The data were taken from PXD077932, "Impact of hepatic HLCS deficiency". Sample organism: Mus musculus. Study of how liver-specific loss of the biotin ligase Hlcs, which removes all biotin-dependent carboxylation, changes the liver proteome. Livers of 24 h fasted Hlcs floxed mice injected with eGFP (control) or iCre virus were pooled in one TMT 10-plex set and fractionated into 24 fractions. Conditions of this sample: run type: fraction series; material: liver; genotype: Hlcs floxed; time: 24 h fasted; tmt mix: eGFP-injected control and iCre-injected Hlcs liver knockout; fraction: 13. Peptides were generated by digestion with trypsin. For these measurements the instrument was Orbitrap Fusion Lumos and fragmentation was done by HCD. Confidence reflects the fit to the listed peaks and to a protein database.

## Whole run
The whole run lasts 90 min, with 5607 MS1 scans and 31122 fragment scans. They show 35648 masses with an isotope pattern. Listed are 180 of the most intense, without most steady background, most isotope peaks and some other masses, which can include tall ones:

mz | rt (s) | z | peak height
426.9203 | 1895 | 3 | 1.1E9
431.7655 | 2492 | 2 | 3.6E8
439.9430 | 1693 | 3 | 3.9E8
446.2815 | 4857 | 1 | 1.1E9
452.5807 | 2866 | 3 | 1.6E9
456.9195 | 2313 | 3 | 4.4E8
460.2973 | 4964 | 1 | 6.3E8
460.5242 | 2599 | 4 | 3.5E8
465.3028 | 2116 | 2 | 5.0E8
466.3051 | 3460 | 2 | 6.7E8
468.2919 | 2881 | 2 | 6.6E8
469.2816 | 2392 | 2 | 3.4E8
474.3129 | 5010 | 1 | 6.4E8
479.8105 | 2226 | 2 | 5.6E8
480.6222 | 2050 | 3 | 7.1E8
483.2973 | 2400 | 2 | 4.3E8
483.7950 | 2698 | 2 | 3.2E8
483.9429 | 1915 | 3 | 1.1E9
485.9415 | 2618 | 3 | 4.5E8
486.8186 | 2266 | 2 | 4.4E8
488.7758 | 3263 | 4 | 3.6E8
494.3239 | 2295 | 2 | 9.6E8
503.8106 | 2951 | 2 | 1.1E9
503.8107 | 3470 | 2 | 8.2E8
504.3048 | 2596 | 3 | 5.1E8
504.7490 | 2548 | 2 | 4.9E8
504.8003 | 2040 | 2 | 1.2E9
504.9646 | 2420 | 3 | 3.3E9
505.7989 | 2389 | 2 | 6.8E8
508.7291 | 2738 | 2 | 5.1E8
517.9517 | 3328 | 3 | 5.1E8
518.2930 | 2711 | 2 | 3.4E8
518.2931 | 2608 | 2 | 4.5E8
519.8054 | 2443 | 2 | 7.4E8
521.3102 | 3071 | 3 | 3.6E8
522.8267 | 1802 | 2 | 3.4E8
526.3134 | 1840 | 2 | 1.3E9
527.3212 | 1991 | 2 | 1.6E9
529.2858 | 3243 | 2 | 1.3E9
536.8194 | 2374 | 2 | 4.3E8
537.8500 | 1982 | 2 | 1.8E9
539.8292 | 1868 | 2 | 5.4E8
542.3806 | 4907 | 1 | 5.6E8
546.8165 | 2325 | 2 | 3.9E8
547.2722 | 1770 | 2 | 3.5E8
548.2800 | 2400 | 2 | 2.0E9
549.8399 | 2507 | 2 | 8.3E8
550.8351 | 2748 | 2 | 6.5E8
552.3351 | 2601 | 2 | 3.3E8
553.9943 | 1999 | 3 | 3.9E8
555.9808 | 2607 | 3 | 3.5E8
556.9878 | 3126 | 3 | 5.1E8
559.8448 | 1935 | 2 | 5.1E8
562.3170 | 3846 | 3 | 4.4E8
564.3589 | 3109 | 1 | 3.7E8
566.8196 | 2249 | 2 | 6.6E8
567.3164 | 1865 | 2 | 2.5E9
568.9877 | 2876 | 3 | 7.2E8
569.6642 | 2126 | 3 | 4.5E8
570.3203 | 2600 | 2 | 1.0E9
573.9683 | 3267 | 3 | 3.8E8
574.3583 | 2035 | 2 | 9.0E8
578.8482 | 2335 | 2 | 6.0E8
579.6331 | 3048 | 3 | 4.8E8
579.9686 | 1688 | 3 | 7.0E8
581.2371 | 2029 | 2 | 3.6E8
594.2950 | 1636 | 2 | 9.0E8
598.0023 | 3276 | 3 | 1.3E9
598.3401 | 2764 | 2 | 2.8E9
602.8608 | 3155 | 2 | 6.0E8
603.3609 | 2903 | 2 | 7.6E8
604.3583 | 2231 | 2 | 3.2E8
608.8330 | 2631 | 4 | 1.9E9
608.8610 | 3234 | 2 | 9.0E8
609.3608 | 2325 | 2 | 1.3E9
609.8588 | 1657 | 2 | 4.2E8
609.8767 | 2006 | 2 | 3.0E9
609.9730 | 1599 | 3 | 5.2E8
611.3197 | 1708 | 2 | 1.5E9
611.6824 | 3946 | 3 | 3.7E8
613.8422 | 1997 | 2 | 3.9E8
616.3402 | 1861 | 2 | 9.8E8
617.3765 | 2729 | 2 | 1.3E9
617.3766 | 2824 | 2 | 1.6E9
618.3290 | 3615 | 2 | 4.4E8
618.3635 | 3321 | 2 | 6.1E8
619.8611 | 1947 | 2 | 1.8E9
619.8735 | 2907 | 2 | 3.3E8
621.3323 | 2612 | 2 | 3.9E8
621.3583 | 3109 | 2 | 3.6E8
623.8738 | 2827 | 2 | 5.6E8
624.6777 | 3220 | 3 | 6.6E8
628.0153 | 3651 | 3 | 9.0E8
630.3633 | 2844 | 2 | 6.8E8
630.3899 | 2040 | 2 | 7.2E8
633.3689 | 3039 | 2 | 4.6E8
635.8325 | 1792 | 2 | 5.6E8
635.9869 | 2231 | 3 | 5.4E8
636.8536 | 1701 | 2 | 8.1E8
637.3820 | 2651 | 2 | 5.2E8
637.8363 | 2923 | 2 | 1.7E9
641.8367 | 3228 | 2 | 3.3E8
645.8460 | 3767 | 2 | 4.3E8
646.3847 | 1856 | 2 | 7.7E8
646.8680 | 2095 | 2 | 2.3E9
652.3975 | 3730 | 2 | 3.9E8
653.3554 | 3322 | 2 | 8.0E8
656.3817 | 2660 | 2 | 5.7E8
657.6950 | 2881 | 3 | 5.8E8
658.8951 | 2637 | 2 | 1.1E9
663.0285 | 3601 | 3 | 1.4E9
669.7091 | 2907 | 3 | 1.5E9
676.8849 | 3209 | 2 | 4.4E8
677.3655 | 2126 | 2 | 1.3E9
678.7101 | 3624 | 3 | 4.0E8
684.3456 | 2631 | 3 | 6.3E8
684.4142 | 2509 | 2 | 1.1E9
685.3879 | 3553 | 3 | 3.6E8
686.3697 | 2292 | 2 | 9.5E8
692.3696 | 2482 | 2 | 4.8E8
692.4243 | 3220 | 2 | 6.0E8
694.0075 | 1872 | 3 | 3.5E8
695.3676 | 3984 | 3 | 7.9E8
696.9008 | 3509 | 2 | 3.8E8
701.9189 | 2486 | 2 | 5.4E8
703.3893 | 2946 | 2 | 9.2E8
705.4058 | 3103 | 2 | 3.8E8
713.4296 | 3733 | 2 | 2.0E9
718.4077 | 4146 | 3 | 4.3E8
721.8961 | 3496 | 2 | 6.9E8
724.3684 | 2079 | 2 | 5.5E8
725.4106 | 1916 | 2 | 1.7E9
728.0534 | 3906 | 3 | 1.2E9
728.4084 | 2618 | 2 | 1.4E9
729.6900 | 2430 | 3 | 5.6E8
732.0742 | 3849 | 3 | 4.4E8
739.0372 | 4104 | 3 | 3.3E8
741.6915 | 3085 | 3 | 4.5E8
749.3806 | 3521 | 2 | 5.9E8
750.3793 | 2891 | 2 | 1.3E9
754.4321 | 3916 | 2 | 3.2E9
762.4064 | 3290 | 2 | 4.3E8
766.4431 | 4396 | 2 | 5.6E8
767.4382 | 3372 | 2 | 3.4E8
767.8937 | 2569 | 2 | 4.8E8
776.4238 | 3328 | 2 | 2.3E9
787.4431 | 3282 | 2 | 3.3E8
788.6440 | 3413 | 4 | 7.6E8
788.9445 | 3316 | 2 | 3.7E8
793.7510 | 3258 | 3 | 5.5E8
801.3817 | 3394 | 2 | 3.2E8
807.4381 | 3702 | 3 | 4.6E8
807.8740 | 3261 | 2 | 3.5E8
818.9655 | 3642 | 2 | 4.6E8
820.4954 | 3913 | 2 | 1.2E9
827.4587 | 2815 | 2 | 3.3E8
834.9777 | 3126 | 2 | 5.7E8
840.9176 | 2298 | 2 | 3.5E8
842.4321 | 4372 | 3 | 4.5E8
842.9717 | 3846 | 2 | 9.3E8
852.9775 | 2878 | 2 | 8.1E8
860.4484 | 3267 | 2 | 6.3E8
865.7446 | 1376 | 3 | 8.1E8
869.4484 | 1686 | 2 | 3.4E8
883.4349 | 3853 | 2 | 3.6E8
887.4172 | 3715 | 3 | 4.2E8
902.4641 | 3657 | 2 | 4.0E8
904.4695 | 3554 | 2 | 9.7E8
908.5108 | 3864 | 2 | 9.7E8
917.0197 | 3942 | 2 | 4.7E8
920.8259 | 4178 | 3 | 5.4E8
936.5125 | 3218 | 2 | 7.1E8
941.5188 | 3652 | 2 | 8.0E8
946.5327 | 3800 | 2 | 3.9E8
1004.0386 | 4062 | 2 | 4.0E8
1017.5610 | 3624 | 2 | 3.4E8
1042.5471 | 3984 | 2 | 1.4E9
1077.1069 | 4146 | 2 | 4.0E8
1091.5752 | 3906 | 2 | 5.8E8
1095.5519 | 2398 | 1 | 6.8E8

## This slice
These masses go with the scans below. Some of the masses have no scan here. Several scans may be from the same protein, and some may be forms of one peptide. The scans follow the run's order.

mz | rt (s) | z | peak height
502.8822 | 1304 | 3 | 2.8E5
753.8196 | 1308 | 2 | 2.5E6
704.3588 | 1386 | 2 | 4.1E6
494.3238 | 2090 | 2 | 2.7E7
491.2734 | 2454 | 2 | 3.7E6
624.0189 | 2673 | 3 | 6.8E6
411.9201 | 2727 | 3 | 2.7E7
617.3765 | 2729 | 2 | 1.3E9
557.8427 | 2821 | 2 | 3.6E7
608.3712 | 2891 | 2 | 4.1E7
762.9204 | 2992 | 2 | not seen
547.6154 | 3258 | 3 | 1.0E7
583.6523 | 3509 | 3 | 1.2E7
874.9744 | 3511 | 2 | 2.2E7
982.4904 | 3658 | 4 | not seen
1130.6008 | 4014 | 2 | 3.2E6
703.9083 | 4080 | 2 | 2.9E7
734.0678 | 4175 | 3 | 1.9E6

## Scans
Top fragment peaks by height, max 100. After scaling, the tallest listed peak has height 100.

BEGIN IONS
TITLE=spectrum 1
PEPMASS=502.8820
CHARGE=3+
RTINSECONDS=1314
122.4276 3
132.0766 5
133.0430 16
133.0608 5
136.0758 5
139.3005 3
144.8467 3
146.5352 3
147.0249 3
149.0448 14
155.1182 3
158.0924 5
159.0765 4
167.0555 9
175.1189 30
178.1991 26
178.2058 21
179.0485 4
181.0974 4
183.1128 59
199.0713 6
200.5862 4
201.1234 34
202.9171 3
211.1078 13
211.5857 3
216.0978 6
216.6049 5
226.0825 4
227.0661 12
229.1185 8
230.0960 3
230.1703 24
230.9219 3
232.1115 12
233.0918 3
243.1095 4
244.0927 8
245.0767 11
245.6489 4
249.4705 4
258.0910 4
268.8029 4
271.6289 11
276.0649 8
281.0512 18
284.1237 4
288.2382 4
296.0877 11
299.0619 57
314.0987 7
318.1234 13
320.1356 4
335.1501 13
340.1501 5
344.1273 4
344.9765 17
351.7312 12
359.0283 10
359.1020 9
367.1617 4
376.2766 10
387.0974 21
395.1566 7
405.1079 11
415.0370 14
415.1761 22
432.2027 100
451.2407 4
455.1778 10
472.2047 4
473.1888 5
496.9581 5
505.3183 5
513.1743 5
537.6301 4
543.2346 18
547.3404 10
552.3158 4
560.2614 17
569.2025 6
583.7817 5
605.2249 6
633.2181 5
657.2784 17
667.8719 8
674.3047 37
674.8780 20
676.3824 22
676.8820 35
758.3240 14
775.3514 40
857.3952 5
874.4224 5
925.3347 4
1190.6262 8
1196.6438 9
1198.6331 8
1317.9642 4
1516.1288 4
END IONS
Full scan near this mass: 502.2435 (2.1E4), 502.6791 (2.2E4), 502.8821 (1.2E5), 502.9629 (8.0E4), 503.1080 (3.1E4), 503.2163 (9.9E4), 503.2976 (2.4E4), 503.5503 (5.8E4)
Sequence: EVEDC[+57.0215]VTNQPC[+57.0215]R
ID confidence: 99%
Fragment ions:
immonium C(cam): 133.0430
y1-NH3: 158.0924
y1: 175.1189
a2: 201.1234
b2-H2O: 211.1078
y3²⁺: 216.6049
b2: 229.1185
y2-NH3: 318.1234
y2: 335.1501
b3-H2O: 340.1501
internal EDC[+57.0215]-H2O: 387.0974
internal EDC[+57.0215]: 405.1079
y3-NH3: 415.1761
y3: 432.2027
b4-H2O: 455.1778
b4: 473.1888
y4-NH3: 543.2346
y4: 560.2614
a5: 605.2249
b5: 633.2181
y5-NH3: 657.2784
y5: 674.3047
y6-NH3: 758.3240
y6: 775.3514
y7-NH3: 857.3952
y7: 874.4224

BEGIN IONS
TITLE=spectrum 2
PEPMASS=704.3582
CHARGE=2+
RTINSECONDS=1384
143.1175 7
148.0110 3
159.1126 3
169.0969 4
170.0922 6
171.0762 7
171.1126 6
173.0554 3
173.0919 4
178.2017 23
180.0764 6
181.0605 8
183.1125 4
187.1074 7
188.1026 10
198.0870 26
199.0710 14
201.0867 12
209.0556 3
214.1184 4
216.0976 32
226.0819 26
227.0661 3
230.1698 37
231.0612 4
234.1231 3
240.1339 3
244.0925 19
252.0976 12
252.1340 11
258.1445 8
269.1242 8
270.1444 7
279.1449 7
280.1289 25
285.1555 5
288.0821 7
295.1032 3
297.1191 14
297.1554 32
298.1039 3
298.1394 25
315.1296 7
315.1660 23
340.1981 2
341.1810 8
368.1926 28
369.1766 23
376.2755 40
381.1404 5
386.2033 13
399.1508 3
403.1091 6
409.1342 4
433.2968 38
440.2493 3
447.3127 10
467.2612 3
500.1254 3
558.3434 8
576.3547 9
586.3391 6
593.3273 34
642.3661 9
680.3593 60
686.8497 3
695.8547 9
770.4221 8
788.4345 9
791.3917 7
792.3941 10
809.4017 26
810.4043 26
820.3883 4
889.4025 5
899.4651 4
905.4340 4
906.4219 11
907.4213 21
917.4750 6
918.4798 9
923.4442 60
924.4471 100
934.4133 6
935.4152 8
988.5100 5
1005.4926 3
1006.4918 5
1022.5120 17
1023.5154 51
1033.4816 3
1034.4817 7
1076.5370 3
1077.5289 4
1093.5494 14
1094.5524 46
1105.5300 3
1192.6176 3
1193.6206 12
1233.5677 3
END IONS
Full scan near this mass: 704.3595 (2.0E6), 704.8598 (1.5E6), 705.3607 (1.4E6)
Sequence: QSVAVNESC[+57.0215]GK[+229.1629]
ID confidence: 99%
Fragment ions:
internal VA-CO: 143.1175
internal SV-CO: 159.1126
internal SV-H2O: 169.0969
internal VA: 171.1126
internal SV: 187.1074
a2: 188.1026
b2-H2O: 198.0870
b2-NH3: 199.0710
internal VN: 214.1184
b2: 216.0976
internal NE-H2O: 226.0819
tag ion: 230.1698
internal SVA-H2O: 240.1339
internal NE: 244.0925
internal SVA: 258.1445
internal AVN: 285.1555
b3-H2O: 297.1554
b3-NH3: 298.1394
b3: 315.1660
b4-H2O: 368.1926
b4-NH3: 369.1766
y1: 376.2755
b4: 386.2033
y2: 433.2968
b5-H2O: 467.2612
y3: 593.3273
y4: 680.3593
y5-H2O: 791.3917
y5: 809.4017
y5+i: 810.4043
y6-H2O: 905.4340
y6-NH3: 906.4219
y6: 923.4442
y7-NH3: 1005.4926
y7: 1022.5120
y8: 1093.5494
y9: 1192.6176

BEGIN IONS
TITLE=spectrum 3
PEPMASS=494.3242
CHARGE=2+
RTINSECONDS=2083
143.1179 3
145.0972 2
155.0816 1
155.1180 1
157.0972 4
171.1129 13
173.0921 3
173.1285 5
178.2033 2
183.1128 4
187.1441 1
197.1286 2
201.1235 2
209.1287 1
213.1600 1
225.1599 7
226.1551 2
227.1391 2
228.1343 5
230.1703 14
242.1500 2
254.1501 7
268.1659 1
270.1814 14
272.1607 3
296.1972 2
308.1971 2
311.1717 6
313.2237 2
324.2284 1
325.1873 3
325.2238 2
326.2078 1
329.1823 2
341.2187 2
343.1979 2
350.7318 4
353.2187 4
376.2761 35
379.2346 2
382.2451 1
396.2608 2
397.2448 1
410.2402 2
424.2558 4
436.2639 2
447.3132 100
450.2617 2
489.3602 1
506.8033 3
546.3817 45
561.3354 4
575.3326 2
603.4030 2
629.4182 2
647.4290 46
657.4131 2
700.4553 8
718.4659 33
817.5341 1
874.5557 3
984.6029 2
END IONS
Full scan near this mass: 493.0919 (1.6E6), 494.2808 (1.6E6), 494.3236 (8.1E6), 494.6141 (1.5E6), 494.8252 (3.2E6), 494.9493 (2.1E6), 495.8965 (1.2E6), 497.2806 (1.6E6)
Sequence: LGVATVAK[+229.1629]
ID confidence: 99%
Fragment ions:
a2: 143.1179
internal AT-CO: 145.0972
internal AT-H2O: 155.0816
internal GV: 157.0972
b2: 171.1129
internal AT: 173.0921
internal TV-CO: 173.1285
internal TV-H2O: 183.1128
internal TV: 201.1235
internal GVA: 228.1343
tag ion: 230.1703
internal VAT-H2O: 254.1501
b3: 270.1814
internal VAT: 272.1607
a4: 313.2237
internal GVAT: 329.1823
b4: 341.2187
internal ATVA: 343.1979
y5-H2O²⁺: 350.7318
y1: 376.2761
b5-H2O: 424.2558
y2: 447.3132
y3: 546.3817
y4-H2O: 629.4182
y4: 647.4290
y5-H2O: 700.4553
y5: 718.4659
y6: 817.5341
y7: 874.5557

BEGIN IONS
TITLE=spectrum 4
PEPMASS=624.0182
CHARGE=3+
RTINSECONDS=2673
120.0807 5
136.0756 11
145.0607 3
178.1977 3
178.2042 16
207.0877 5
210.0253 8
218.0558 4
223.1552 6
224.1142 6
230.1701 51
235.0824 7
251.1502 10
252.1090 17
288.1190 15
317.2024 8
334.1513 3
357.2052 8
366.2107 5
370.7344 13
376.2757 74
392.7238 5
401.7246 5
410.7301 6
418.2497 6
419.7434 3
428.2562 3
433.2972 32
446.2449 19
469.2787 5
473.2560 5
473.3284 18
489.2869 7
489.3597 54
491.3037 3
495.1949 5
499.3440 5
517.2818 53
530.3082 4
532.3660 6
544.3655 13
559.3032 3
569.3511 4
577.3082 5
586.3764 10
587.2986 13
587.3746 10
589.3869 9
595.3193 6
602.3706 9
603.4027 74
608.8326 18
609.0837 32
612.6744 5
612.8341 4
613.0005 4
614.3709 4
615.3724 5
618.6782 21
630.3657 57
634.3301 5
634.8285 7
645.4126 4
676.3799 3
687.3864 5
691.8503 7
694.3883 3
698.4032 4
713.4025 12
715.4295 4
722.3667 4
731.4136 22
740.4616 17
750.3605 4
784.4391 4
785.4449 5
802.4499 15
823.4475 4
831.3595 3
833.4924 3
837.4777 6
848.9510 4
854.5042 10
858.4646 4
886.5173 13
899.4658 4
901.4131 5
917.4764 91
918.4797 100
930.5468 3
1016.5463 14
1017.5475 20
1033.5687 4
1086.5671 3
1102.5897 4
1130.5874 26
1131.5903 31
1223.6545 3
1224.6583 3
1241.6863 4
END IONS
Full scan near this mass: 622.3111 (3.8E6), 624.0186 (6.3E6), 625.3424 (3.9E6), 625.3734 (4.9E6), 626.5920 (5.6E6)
Sequence: [+229.1629]-SEAITADVNHNLK[+229.1629]
ID confidence: 99%
Fragment ions:
internal NH-CO: 224.1142
tag ion: 230.1701
internal NH: 252.1090
internal TAD: 288.1190
b1: 317.2024
y4²⁺: 370.7344
y1: 376.2757
a2: 418.2497
b2: 446.2449
a3: 489.2869
y2: 489.3597
b3: 517.2818
y3-NH3: 586.3764
a4: 602.3706
y3: 603.4027
b4: 630.3657
b10²⁺: 634.3301
b5-H2O: 713.4025
b5: 731.4136
y4: 740.4616
b6-H2O: 784.4391
b6: 802.4499
y5-NH3: 837.4777
y5: 854.5042
b7-H2O: 899.4658
b7: 917.4764
b7+i: 918.4797
b8: 1016.5463
a9: 1102.5897
b9: 1130.5874
b9+i: 1131.5903
y9-NH3: 1223.6545
y9-NH3+i: 1224.6583

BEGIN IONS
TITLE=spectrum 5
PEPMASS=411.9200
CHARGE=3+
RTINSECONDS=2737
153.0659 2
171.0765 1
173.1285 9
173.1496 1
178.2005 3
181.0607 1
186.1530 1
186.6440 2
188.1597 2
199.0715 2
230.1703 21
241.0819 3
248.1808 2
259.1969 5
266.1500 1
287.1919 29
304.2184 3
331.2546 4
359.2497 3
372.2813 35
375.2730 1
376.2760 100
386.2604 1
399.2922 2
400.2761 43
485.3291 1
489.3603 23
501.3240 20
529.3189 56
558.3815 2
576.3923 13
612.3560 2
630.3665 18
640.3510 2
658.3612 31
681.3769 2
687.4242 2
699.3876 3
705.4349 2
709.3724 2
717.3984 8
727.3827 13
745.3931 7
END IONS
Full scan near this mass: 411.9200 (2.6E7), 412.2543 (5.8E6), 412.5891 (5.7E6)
Sequence: [+229.1629]-GIEESLK[+229.1629]
ID confidence: 99%
Fragment ions:
tag ion: 230.1703
a1: 259.1969
b1: 287.1919
y1-NH3: 359.2497
a2: 372.2813
y1: 376.2760
b2: 400.2761
y2: 489.3603
a3: 501.3240
b3: 529.3189
y3-H2O: 558.3815
y3: 576.3923
a4: 630.3665
b4-H2O: 640.3510
b4: 658.3612
y4-H2O: 687.4242
y4: 705.4349
a5: 717.3984
b5-H2O: 727.3827
b5: 745.3931

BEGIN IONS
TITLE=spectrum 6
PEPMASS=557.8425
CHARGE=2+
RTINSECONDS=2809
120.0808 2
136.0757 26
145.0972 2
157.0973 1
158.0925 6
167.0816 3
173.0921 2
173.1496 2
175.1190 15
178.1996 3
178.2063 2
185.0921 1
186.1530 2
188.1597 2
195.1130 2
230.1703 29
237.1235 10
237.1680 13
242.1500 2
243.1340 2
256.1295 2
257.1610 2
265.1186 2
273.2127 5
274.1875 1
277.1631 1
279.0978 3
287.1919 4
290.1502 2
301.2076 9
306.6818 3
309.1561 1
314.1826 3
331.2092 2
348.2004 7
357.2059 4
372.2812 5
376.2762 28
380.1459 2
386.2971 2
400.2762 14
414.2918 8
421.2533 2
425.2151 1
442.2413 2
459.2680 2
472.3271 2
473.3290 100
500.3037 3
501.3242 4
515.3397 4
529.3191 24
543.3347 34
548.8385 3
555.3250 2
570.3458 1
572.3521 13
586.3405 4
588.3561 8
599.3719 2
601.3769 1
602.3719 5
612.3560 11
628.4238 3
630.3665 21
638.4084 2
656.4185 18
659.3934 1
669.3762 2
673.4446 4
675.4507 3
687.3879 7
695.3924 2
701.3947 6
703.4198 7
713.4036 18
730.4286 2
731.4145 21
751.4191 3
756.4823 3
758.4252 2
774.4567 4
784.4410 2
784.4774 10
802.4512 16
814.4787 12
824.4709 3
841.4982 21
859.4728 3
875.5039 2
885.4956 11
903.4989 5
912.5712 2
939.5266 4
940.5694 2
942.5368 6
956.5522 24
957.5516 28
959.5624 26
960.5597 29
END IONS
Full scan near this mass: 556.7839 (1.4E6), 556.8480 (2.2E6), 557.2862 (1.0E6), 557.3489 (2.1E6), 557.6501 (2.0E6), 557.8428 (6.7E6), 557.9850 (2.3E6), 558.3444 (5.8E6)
Sequence: [+229.1629]-ALELQGVR
ID confidence: 99%
Fragment ions:
y1-NH3: 158.0925
y1: 175.1190
tag ion: 230.1703
y2-NH3: 257.1610
a1: 273.2127
y2: 274.1875
b1: 301.2076
y3-NH3: 314.1826
y3: 331.2092
a2: 386.2971
b2: 414.2918
y4-NH3: 442.2413
y4: 459.2680
a3: 515.3397
b3: 543.3347
precursor-H2O²⁺: 548.8385
y5-NH3: 555.3250
y5: 572.3521
a4: 628.4238
b4-H2O: 638.4084
b4: 656.4185
y6: 701.3947
a5: 756.4823
b5: 784.4774
y7: 814.4787
b6-NH3: 824.4709
b6: 841.4982
a7: 912.5712
b7: 940.5694

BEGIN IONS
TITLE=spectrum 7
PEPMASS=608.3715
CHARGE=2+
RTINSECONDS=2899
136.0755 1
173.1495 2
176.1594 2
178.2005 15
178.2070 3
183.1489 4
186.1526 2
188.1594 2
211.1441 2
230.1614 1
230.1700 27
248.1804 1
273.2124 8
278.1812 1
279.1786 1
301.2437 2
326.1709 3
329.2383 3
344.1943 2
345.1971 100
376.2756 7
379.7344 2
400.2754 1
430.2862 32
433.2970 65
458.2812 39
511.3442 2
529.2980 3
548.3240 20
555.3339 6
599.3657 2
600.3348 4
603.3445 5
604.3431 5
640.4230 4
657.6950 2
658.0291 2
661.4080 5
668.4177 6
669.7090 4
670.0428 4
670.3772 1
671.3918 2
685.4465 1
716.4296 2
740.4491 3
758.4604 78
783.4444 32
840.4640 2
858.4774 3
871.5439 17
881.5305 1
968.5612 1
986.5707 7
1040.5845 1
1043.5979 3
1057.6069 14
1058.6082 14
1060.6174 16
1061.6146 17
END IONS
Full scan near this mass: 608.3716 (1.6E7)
Sequence: [+229.1629]-DIPIDGK[+229.1629]
ID confidence: 99%
Fragment ions:
internal IP-CO: 183.1489
internal IP: 211.1441
tag ion: 230.1700
internal PID: 326.1709
b1: 345.1971
y1: 376.2756
y5²⁺: 379.7344
a2: 430.2862
y2: 433.2970
b2: 458.2812
y3: 548.3240
b3: 555.3339
precursor-H2O²⁺: 599.3657
a4: 640.4230
y4: 661.4080
b4: 668.4177
y5-H2O: 740.4491
y5: 758.4604
b5: 783.4444
b6: 840.4640
y6: 871.5439

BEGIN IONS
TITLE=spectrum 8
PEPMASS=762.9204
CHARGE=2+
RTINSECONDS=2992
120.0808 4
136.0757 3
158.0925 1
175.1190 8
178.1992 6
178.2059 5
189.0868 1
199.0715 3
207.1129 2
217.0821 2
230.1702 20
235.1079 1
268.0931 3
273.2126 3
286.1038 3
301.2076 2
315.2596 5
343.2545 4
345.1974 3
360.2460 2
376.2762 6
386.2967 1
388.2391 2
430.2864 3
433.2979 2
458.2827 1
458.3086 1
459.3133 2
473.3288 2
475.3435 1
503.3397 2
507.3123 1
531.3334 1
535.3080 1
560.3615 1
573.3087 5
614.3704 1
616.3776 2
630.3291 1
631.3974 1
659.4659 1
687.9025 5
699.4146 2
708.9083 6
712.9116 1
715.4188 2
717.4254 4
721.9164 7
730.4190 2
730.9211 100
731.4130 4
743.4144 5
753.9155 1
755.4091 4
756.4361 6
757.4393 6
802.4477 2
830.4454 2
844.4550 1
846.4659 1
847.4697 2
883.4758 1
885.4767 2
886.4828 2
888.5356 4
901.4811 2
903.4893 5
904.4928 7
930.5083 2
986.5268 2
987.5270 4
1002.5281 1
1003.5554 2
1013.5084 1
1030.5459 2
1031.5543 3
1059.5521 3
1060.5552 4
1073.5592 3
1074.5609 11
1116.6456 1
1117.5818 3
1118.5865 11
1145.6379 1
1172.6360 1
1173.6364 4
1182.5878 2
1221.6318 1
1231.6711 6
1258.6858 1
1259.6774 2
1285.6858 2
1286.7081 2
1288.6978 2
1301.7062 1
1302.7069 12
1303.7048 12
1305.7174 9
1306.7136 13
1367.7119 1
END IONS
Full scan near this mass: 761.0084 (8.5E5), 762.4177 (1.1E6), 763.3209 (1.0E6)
Sequence: [+229.1629]-DIDGLSATM[+15.9949]K[+229.1629]
ID confidence: 90%
Fragment ions:
tag ion: 230.1702
b1: 345.1974
y1: 376.2762
a2: 430.2864
b2: 458.2827
y2-CH4SO: 459.3133
y3-CH4SO: 560.3615
b3: 573.3087
b4: 630.3291
y4-CH4SO: 631.3974
a5: 715.4188
precursor-CH4SO²⁺: 730.9211
b5: 743.4144
precursor-H2O²⁺: 753.9155
a6: 802.4477
b6: 830.4454
b7-H2O: 883.4758
y7-CH4SO: 888.5356
b7: 901.4811
b8: 1002.5281
y9-CH4SO: 1116.6456

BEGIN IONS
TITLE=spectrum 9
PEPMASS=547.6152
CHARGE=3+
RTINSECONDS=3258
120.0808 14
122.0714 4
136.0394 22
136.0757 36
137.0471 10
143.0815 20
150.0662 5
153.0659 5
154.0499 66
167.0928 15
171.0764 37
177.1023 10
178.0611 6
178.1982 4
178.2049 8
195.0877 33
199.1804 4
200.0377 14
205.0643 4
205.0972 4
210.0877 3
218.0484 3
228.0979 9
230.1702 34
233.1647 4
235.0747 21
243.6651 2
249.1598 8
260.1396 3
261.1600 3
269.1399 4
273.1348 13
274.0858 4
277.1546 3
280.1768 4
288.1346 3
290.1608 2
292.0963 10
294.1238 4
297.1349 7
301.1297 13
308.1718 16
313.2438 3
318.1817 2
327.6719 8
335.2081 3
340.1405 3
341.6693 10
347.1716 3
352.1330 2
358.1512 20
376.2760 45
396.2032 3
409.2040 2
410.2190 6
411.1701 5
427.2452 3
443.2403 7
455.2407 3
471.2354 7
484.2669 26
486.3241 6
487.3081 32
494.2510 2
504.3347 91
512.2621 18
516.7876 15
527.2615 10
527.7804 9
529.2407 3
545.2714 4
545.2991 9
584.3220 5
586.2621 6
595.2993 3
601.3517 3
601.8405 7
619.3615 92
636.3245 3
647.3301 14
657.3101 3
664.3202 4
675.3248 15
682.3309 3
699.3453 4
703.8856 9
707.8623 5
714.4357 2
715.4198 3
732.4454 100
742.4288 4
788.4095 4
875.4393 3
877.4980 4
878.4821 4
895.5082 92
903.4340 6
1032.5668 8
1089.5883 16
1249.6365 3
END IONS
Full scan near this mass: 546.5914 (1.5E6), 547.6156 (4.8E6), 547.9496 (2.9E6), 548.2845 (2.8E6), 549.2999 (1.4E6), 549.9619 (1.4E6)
Sequence: SM[+15.9949]GFIGHYLDQK[+229.1629]
ID confidence: 99%
Fragment ions:
immonium F: 120.0808
immonium Y: 136.0757
internal GH-CO: 167.0928
b2-CH4SO: 171.0764
internal GF-CO: 177.1023
internal GH: 195.0877
internal M[+15.9949]G: 205.0643
internal GF: 205.0972
b3-CH4SO: 228.0979
tag ion: 230.1702
internal FI-CO: 233.1647
b2: 235.0747
internal YL-CO: 249.1598
internal FI: 261.1600
internal HY-CO: 273.1348
b3-H2O: 274.0858
internal YL: 277.1546
b3: 292.0963
internal HY: 301.1297
internal IGH: 308.1718
internal GFI: 318.1817
internal M[+15.9949]GF: 352.1330
internal GHY: 358.1512
y1: 376.2760
internal FIGH: 455.2407
internal IGHY: 471.2354
y2-H2O: 486.3241
y2-NH3: 487.3081
y2: 504.3347
y6²⁺: 516.7876
internal HYLD: 529.2407
b6-CH4SO: 545.2714
y7²⁺: 545.2991
y3-H2O: 601.3517
y8²⁺: 601.8405
y3: 619.3615
b7-CH4SO: 682.3309
y10²⁺: 703.8856
y4-H2O: 714.4357
y4-NH3: 715.4198
y4: 732.4454
y5-H2O: 877.4980
y5-NH3: 878.4821
y5: 895.5082
y6: 1032.5668
y7: 1089.5883

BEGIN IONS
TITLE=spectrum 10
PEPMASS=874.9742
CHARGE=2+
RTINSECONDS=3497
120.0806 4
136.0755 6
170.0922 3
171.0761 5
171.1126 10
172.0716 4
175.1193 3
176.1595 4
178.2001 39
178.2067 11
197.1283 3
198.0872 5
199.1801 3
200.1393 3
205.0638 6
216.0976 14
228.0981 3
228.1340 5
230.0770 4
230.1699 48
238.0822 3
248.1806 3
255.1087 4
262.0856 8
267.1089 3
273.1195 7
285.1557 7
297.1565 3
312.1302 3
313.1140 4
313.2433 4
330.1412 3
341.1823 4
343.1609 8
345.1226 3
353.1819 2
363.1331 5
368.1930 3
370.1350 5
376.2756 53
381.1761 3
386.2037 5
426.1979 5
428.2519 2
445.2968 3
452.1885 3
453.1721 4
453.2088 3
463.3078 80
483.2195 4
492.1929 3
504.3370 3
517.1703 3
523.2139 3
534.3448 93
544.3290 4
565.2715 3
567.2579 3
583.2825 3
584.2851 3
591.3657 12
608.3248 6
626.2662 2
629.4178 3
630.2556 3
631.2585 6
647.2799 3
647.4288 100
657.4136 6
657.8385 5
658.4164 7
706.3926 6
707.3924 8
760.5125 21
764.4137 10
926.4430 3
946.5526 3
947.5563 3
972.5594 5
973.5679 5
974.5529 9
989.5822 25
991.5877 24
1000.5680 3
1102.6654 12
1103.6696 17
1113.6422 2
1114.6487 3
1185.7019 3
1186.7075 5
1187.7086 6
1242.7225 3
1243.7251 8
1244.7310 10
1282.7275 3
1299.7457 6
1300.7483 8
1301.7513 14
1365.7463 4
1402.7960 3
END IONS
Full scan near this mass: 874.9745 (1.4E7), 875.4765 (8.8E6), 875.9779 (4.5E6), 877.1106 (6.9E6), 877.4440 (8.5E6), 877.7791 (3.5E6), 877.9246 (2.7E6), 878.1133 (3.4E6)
Sequence: IGNTGGM[+15.9949]LDNILASK[+229.1629]
ID confidence: 99%
Fragment ions:
b2: 171.1126
internal GN: 172.0716
internal NT-H2O: 198.0872
internal NI-CO: 200.1393
internal GM[+15.9949]: 205.0638
internal NT: 216.0976
internal NI: 228.1340
internal DN: 230.0770
tag ion: 230.1699
internal GNT-H2O: 255.1087
internal GGM[+15.9949]: 262.0856
internal GNT: 273.1195
b3: 285.1557
internal GNTG: 330.1412
internal LDN: 343.1609
internal TGGM[+15.9949]: 363.1331
b4-H2O: 368.1930
y1: 376.2756
b4: 386.2037
b5-NH3: 426.1979
y2-H2O: 445.2968
y2: 463.3078
b6-NH3: 483.2195
y3: 534.3448
b7-CH4SO: 583.2825
y4-H2O: 629.4178
b7-NH3: 630.2556
b7: 647.2799
y4: 647.4288
y5: 760.5125
y7-NH3: 972.5594
y7-NH3+i: 973.5679
y7: 989.5822
y8: 1102.6654
y9-CH4SO: 1185.7019
y10-CH4SO: 1242.7225
y11-CH4SO: 1299.7457
y11-CH4SO+i: 1300.7483

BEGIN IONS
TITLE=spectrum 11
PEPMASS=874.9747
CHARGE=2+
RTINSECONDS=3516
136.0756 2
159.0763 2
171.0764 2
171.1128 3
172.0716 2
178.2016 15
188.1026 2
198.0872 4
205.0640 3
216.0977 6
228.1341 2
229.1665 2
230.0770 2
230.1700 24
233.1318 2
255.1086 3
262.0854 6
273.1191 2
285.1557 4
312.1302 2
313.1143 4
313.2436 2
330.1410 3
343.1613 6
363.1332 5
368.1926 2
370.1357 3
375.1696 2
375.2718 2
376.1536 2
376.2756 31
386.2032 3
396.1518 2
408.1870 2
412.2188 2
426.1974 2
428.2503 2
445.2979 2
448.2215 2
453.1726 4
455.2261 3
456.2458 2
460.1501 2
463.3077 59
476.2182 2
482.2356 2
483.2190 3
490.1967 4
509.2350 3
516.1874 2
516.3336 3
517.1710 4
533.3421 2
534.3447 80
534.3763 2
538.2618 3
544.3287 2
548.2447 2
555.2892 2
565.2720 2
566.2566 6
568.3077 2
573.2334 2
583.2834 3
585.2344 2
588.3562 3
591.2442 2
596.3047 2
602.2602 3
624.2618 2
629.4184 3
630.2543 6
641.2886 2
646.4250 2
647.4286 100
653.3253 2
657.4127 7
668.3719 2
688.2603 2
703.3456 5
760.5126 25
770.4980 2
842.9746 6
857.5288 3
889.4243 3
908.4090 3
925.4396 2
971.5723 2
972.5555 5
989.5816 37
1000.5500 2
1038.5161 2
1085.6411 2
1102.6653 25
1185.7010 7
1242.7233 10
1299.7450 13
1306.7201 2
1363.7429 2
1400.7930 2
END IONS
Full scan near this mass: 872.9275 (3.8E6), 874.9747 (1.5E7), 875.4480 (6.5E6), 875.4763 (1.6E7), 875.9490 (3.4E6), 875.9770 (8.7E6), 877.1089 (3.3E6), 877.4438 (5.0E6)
The same precursor as scan 10 and at about the same time. The peaks in common include scan 10's b4, y1, y2, y3, y4, y5, y7 and y8.
Sequence: IGNTGGM[+15.9949]LDNILASK[+229.1629]
ID confidence: 99%
Fragment ions:
internal TG: 159.0763
b2: 171.1128
internal GN: 172.0716
internal NT-CO: 188.1026
internal NT-H2O: 198.0872
internal GM[+15.9949]: 205.0640
internal NT: 216.0977
internal NI: 228.1341
internal DN: 230.0770
tag ion: 230.1700
internal GNT-H2O: 255.1086
internal GGM[+15.9949]: 262.0854
internal GNT: 273.1191
b3: 285.1557
internal GNTG: 330.1410
internal LDN: 343.1613
internal TGGM[+15.9949]: 363.1332
b4-H2O: 368.1926
internal GGM[+15.9949]L: 375.1696
internal M[+15.9949]LD: 376.1536
y1: 376.2756
b4: 386.2032
b5-NH3: 426.1974
y2-H2O: 445.2979
internal LDNI: 456.2458
y2: 463.3077
b6-H2O: 482.2356
b6-NH3: 483.2190
internal M[+15.9949]LDN: 490.1967
y3-H2O: 516.3336
y3: 534.3447
b7-CH4SO: 583.2834
y4-H2O: 629.4184
b7-NH3: 630.2543
y4: 647.4286
y5: 760.5126
precursor-CH4SO²⁺: 842.9746
y6-NH3: 857.5288
b10-CH4SO: 925.4396
y7-H2O: 971.5723
y7-NH3: 972.5555
y7: 989.5816
b11-CH4SO: 1038.5161
y8-NH3: 1085.6411
y8: 1102.6653
y9-CH4SO: 1185.7010
y10-CH4SO: 1242.7233
y11-CH4SO: 1299.7450
y10: 1306.7201
y11: 1363.7429
y12-CH4SO: 1400.7930

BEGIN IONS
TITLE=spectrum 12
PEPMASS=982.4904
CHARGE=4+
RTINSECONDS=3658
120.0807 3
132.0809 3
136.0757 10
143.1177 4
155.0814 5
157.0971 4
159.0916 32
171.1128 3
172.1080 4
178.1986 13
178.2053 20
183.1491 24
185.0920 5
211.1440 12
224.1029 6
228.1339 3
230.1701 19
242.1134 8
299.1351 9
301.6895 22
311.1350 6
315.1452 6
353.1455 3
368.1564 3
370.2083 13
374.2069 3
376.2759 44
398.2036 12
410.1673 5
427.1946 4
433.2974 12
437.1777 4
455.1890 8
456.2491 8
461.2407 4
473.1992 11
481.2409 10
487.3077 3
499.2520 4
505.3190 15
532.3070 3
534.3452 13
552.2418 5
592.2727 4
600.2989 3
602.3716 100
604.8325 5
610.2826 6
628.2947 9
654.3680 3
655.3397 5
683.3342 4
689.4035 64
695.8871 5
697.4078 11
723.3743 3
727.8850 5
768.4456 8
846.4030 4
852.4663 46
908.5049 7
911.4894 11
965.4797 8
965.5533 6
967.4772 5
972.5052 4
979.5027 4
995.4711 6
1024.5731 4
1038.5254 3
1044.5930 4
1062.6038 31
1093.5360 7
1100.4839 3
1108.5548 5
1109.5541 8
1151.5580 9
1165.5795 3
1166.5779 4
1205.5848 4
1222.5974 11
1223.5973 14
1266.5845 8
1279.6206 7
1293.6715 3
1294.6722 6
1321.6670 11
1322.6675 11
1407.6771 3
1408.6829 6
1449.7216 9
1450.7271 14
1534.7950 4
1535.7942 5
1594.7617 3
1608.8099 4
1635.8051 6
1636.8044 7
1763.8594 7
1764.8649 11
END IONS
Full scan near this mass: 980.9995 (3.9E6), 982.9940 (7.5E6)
Sequence: none found

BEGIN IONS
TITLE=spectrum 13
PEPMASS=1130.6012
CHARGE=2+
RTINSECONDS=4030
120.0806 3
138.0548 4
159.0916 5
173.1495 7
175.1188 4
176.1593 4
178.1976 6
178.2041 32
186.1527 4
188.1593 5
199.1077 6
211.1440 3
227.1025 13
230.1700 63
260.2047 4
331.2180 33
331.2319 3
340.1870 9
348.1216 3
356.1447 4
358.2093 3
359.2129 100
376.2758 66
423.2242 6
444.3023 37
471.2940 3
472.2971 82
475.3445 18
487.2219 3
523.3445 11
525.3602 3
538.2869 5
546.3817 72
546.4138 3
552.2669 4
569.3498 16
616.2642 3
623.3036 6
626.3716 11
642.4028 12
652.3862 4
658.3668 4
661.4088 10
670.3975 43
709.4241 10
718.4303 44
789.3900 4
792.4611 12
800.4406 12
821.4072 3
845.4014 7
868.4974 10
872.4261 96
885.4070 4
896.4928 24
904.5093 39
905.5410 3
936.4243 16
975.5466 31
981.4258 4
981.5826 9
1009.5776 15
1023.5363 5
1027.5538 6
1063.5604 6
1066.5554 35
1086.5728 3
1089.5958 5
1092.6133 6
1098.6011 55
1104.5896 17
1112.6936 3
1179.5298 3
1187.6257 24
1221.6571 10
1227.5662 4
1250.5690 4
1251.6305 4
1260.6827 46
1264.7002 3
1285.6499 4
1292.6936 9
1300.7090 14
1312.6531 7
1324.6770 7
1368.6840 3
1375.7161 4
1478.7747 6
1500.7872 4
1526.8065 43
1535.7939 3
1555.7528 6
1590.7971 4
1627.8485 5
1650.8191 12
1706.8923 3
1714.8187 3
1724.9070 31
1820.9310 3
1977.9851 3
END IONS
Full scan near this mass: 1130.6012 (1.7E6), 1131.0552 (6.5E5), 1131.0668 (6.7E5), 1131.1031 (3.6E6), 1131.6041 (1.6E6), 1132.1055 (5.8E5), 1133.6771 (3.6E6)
Sequence: [+229.1629]-ELPTPELM[+15.9949]EAWGDAVK[+229.1629]
ID confidence: 99%
Fragment ions:
immonium W: 159.0916
internal PT: 199.1077
internal LP: 211.1440
internal PE: 227.1025
tag ion: 230.1700
a1: 331.2180
internal PEL: 340.1870
internal M[+15.9949]EA: 348.1216
b1: 359.2129
y1: 376.2758
a2: 444.3023
b2: 472.2971
y2: 475.3445
internal PELM[+15.9949]: 487.2219
internal PTPEL: 538.2869
y3: 546.3817
b3: 569.3498
internal PELM[+15.9949]E: 616.2642
a4: 642.4028
b4-H2O: 652.3862
y4: 661.4088
b4: 670.3975
y5: 718.4303
a6: 868.4974
b6: 896.4928
y6: 904.5093
y7: 975.5466
a7: 981.5826
b7: 1009.5776
y8-H2O: 1086.5728
b8-CH4SO: 1092.6133
precursor-CH4SO²⁺: 1098.6011
y8: 1104.5896
y9-CH4SO: 1187.6257
b9-CH4SO: 1221.6571
y9: 1251.6305
b9: 1285.6499
b10-CH4SO: 1292.6936
y10-CH4SO: 1300.7090
b11-CH4SO: 1478.7747
y12-CH4SO: 1526.8065
b12-CH4SO: 1535.7939
y12: 1590.7971
y13-CH4SO: 1627.8485
b13-CH4SO: 1650.8191
b13: 1714.8187
y14-CH4SO: 1724.9070
b15-CH4SO: 1820.9310

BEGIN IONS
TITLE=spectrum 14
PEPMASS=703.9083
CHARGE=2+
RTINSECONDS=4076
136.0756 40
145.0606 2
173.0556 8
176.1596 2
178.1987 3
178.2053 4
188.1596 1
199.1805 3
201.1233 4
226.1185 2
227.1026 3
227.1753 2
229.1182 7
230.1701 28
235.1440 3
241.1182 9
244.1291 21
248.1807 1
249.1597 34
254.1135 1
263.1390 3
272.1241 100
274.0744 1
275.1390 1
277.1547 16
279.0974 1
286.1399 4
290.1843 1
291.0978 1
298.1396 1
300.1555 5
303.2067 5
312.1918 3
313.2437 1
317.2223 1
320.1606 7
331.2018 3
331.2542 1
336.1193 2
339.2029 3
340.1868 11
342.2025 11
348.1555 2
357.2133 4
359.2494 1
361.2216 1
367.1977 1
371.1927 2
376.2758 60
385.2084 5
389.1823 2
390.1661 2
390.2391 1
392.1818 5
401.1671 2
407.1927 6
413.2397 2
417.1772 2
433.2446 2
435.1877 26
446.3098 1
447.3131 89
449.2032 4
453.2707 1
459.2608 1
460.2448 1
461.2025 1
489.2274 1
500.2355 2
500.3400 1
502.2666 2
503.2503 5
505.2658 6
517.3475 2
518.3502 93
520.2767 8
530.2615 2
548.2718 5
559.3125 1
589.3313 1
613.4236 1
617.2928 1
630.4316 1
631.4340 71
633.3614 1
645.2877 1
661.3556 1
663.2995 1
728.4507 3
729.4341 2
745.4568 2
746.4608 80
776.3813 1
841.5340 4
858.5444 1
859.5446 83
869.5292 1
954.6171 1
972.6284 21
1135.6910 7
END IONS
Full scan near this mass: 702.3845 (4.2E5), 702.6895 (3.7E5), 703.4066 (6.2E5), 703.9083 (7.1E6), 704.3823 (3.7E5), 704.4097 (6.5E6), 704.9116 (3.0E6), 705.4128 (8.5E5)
Sequence: DGVYILDLAAK[+229.1629]
ID confidence: 99%
Fragment ions:
immonium Y: 136.0756
a2: 145.0606
b2: 173.0556
internal IL-CO: 199.1805
internal LD-CO: 201.1233
internal IL: 227.1753
internal LD: 229.1182
tag ion: 230.1701
internal VY-CO: 235.1440
a3: 244.1291
internal YI-CO: 249.1597
b3-H2O: 254.1135
internal VY: 263.1390
b3: 272.1241
internal YI: 277.1547
internal DLA: 300.1555
internal GVY: 320.1606
internal ILD: 342.2025
y1-NH3: 359.2494
internal DLAA: 371.1927
y1: 376.2758
internal YIL: 390.2391
a4: 407.1927
internal LDLA: 413.2397
b4-H2O: 417.1772
internal GVYI: 433.2446
b4: 435.1877
y2: 447.3131
y3-H2O: 500.3400
internal YILD: 505.2658
y3: 518.3502
a5: 520.2767
b5-H2O: 530.2615
b5: 548.2718
y4-H2O: 613.4236
y4: 631.4340
a6: 633.3614
b6: 661.3556
y5-H2O: 728.4507
y5-NH3: 729.4341
y5: 746.4608
b7: 776.3813
y6-H2O: 841.5340
y6: 859.5446
y7-H2O: 954.6171
y7: 972.6284
y8: 1135.6910

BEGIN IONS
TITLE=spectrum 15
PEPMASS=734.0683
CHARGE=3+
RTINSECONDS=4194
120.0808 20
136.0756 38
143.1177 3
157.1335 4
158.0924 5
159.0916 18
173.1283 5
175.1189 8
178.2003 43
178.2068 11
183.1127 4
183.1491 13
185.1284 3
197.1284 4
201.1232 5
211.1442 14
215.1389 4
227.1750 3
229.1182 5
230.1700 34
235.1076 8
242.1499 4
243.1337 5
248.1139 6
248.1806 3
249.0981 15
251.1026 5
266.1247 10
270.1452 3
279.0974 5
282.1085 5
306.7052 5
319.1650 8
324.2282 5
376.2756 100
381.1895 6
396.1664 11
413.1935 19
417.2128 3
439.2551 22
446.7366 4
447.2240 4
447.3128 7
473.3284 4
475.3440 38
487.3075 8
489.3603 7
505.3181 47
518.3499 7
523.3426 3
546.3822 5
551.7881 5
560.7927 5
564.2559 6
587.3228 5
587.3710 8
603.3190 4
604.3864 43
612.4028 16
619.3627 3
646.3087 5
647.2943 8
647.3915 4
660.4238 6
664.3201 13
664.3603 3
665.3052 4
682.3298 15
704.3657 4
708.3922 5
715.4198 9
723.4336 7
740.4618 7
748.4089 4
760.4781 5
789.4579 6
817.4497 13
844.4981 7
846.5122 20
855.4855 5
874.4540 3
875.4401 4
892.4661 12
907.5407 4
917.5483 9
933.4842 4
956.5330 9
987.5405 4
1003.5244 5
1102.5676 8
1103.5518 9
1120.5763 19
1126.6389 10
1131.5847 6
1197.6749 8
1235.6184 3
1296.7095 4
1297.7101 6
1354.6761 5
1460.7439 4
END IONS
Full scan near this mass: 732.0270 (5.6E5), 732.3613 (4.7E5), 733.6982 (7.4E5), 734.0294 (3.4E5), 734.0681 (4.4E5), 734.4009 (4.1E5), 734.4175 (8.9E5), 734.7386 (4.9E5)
Sequence: QHFPATPLLDYALEVEK[+229.1629]
ID confidence: 99%
Fragment ions:
immonium F: 120.0808
immonium Y: 136.0756
internal AL-CO: 157.1335
internal PL-CO: 183.1491
internal AL: 185.1284
internal LD-CO: 201.1232
internal PL: 211.1442
internal LE-CO: 215.1389
internal LL: 227.1750
internal LD: 229.1182
tag ion: 230.1700
internal YA: 235.1076
internal LE: 243.1337
b2-H2O: 248.1139
b2-NH3: 249.0981
internal DY-CO: 251.1026
b2: 266.1247
internal PAT: 270.1452
internal DY: 279.0974
internal PLL: 324.2282
y1: 376.2756
b7-H2O²⁺: 381.1895
b3-NH3: 396.1664
b3: 413.1935
internal FPAT: 417.2128
internal PLLD: 439.2551
b8²⁺: 446.7366
y2-H2O: 487.3075
y2: 505.3181
b10-H2O²⁺: 551.7881
b10²⁺: 560.7927
b5-NH3: 564.2559
y3: 604.3864
b6-H2O: 664.3201
b6-NH3: 665.3052
b6: 682.3298
y4-H2O: 715.4198
y5: 846.5122
b8-H2O: 874.4540
b8-NH3: 875.4401
b8: 892.4661
y6: 917.5483
b9-H2O: 987.5405
b10-H2O: 1102.5676
b10-NH3: 1103.5518
b10: 1120.5763
b12: 1354.6761

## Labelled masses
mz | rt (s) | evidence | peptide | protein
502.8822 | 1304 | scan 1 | EVEDC[+57.0215]VTNQPC[+57.0215]R | C8b
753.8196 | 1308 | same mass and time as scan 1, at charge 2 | EVEDC[+57.0215]VTNQPC[+57.0215]R | C8b
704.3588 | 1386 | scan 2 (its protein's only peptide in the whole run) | QSVAVNESC[+57.0215]GK[+229.1629] | Zyx (rests on one peptide)
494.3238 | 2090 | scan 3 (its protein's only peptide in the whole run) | LGVATVAK[+229.1629] | Pxn (rests on one peptide)
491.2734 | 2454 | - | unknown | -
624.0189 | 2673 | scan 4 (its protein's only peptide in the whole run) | [+229.1629]-SEAITADVNHNLK[+229.1629] | Uap1 (rests on one peptide)
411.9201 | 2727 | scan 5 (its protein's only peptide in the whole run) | [+229.1629]-GIEESLK[+229.1629] | Hadh (rests on one peptide)
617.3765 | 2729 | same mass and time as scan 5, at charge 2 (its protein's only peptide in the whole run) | [+229.1629]-GIEESLK[+229.1629] | Hadh (rests on one peptide)
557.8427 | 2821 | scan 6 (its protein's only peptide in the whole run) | [+229.1629]-ALELQGVR | Ttc36 (rests on one peptide)
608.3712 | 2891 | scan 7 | [+229.1629]-DIPIDGK[+229.1629] | C8b
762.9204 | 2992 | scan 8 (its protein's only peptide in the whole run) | [+229.1629]-DIDGLSATM[+15.9949]K[+229.1629] | Ccdc51 (rests on one peptide)
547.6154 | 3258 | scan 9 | SM[+15.9949]GFIGHYLDQK[+229.1629] | Acly
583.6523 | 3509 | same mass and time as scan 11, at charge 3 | IGNTGGM[+15.9949]LDNILASK[+229.1629] | Acly
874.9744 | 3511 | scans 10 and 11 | IGNTGGM[+15.9949]LDNILASK[+229.1629] | Acly
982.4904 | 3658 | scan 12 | unknown | -
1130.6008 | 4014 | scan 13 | [+229.1629]-ELPTPELM[+15.9949]EAWGDAVK[+229.1629] | C8b
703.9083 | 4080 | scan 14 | DGVYILDLAAK[+229.1629] | Acly
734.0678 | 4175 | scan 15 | QHFPATPLLDYALEVEK[+229.1629] | Acly

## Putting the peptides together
- Scans 1, 7 and 13: 3 peptides of Complement component C8 beta chain (C8b, Q8BH35). These scans cover residues 105-116, 441-456 and 540-546 of its 589 residues.
- Scans 9, 10, 11, 14 and 15: 4 peptides of ATP-citrate synthase (Acly, Q91V92). These scans cover residues 210-220, 626-640, 986-1002 and 1056-1067 of its 1091 residues.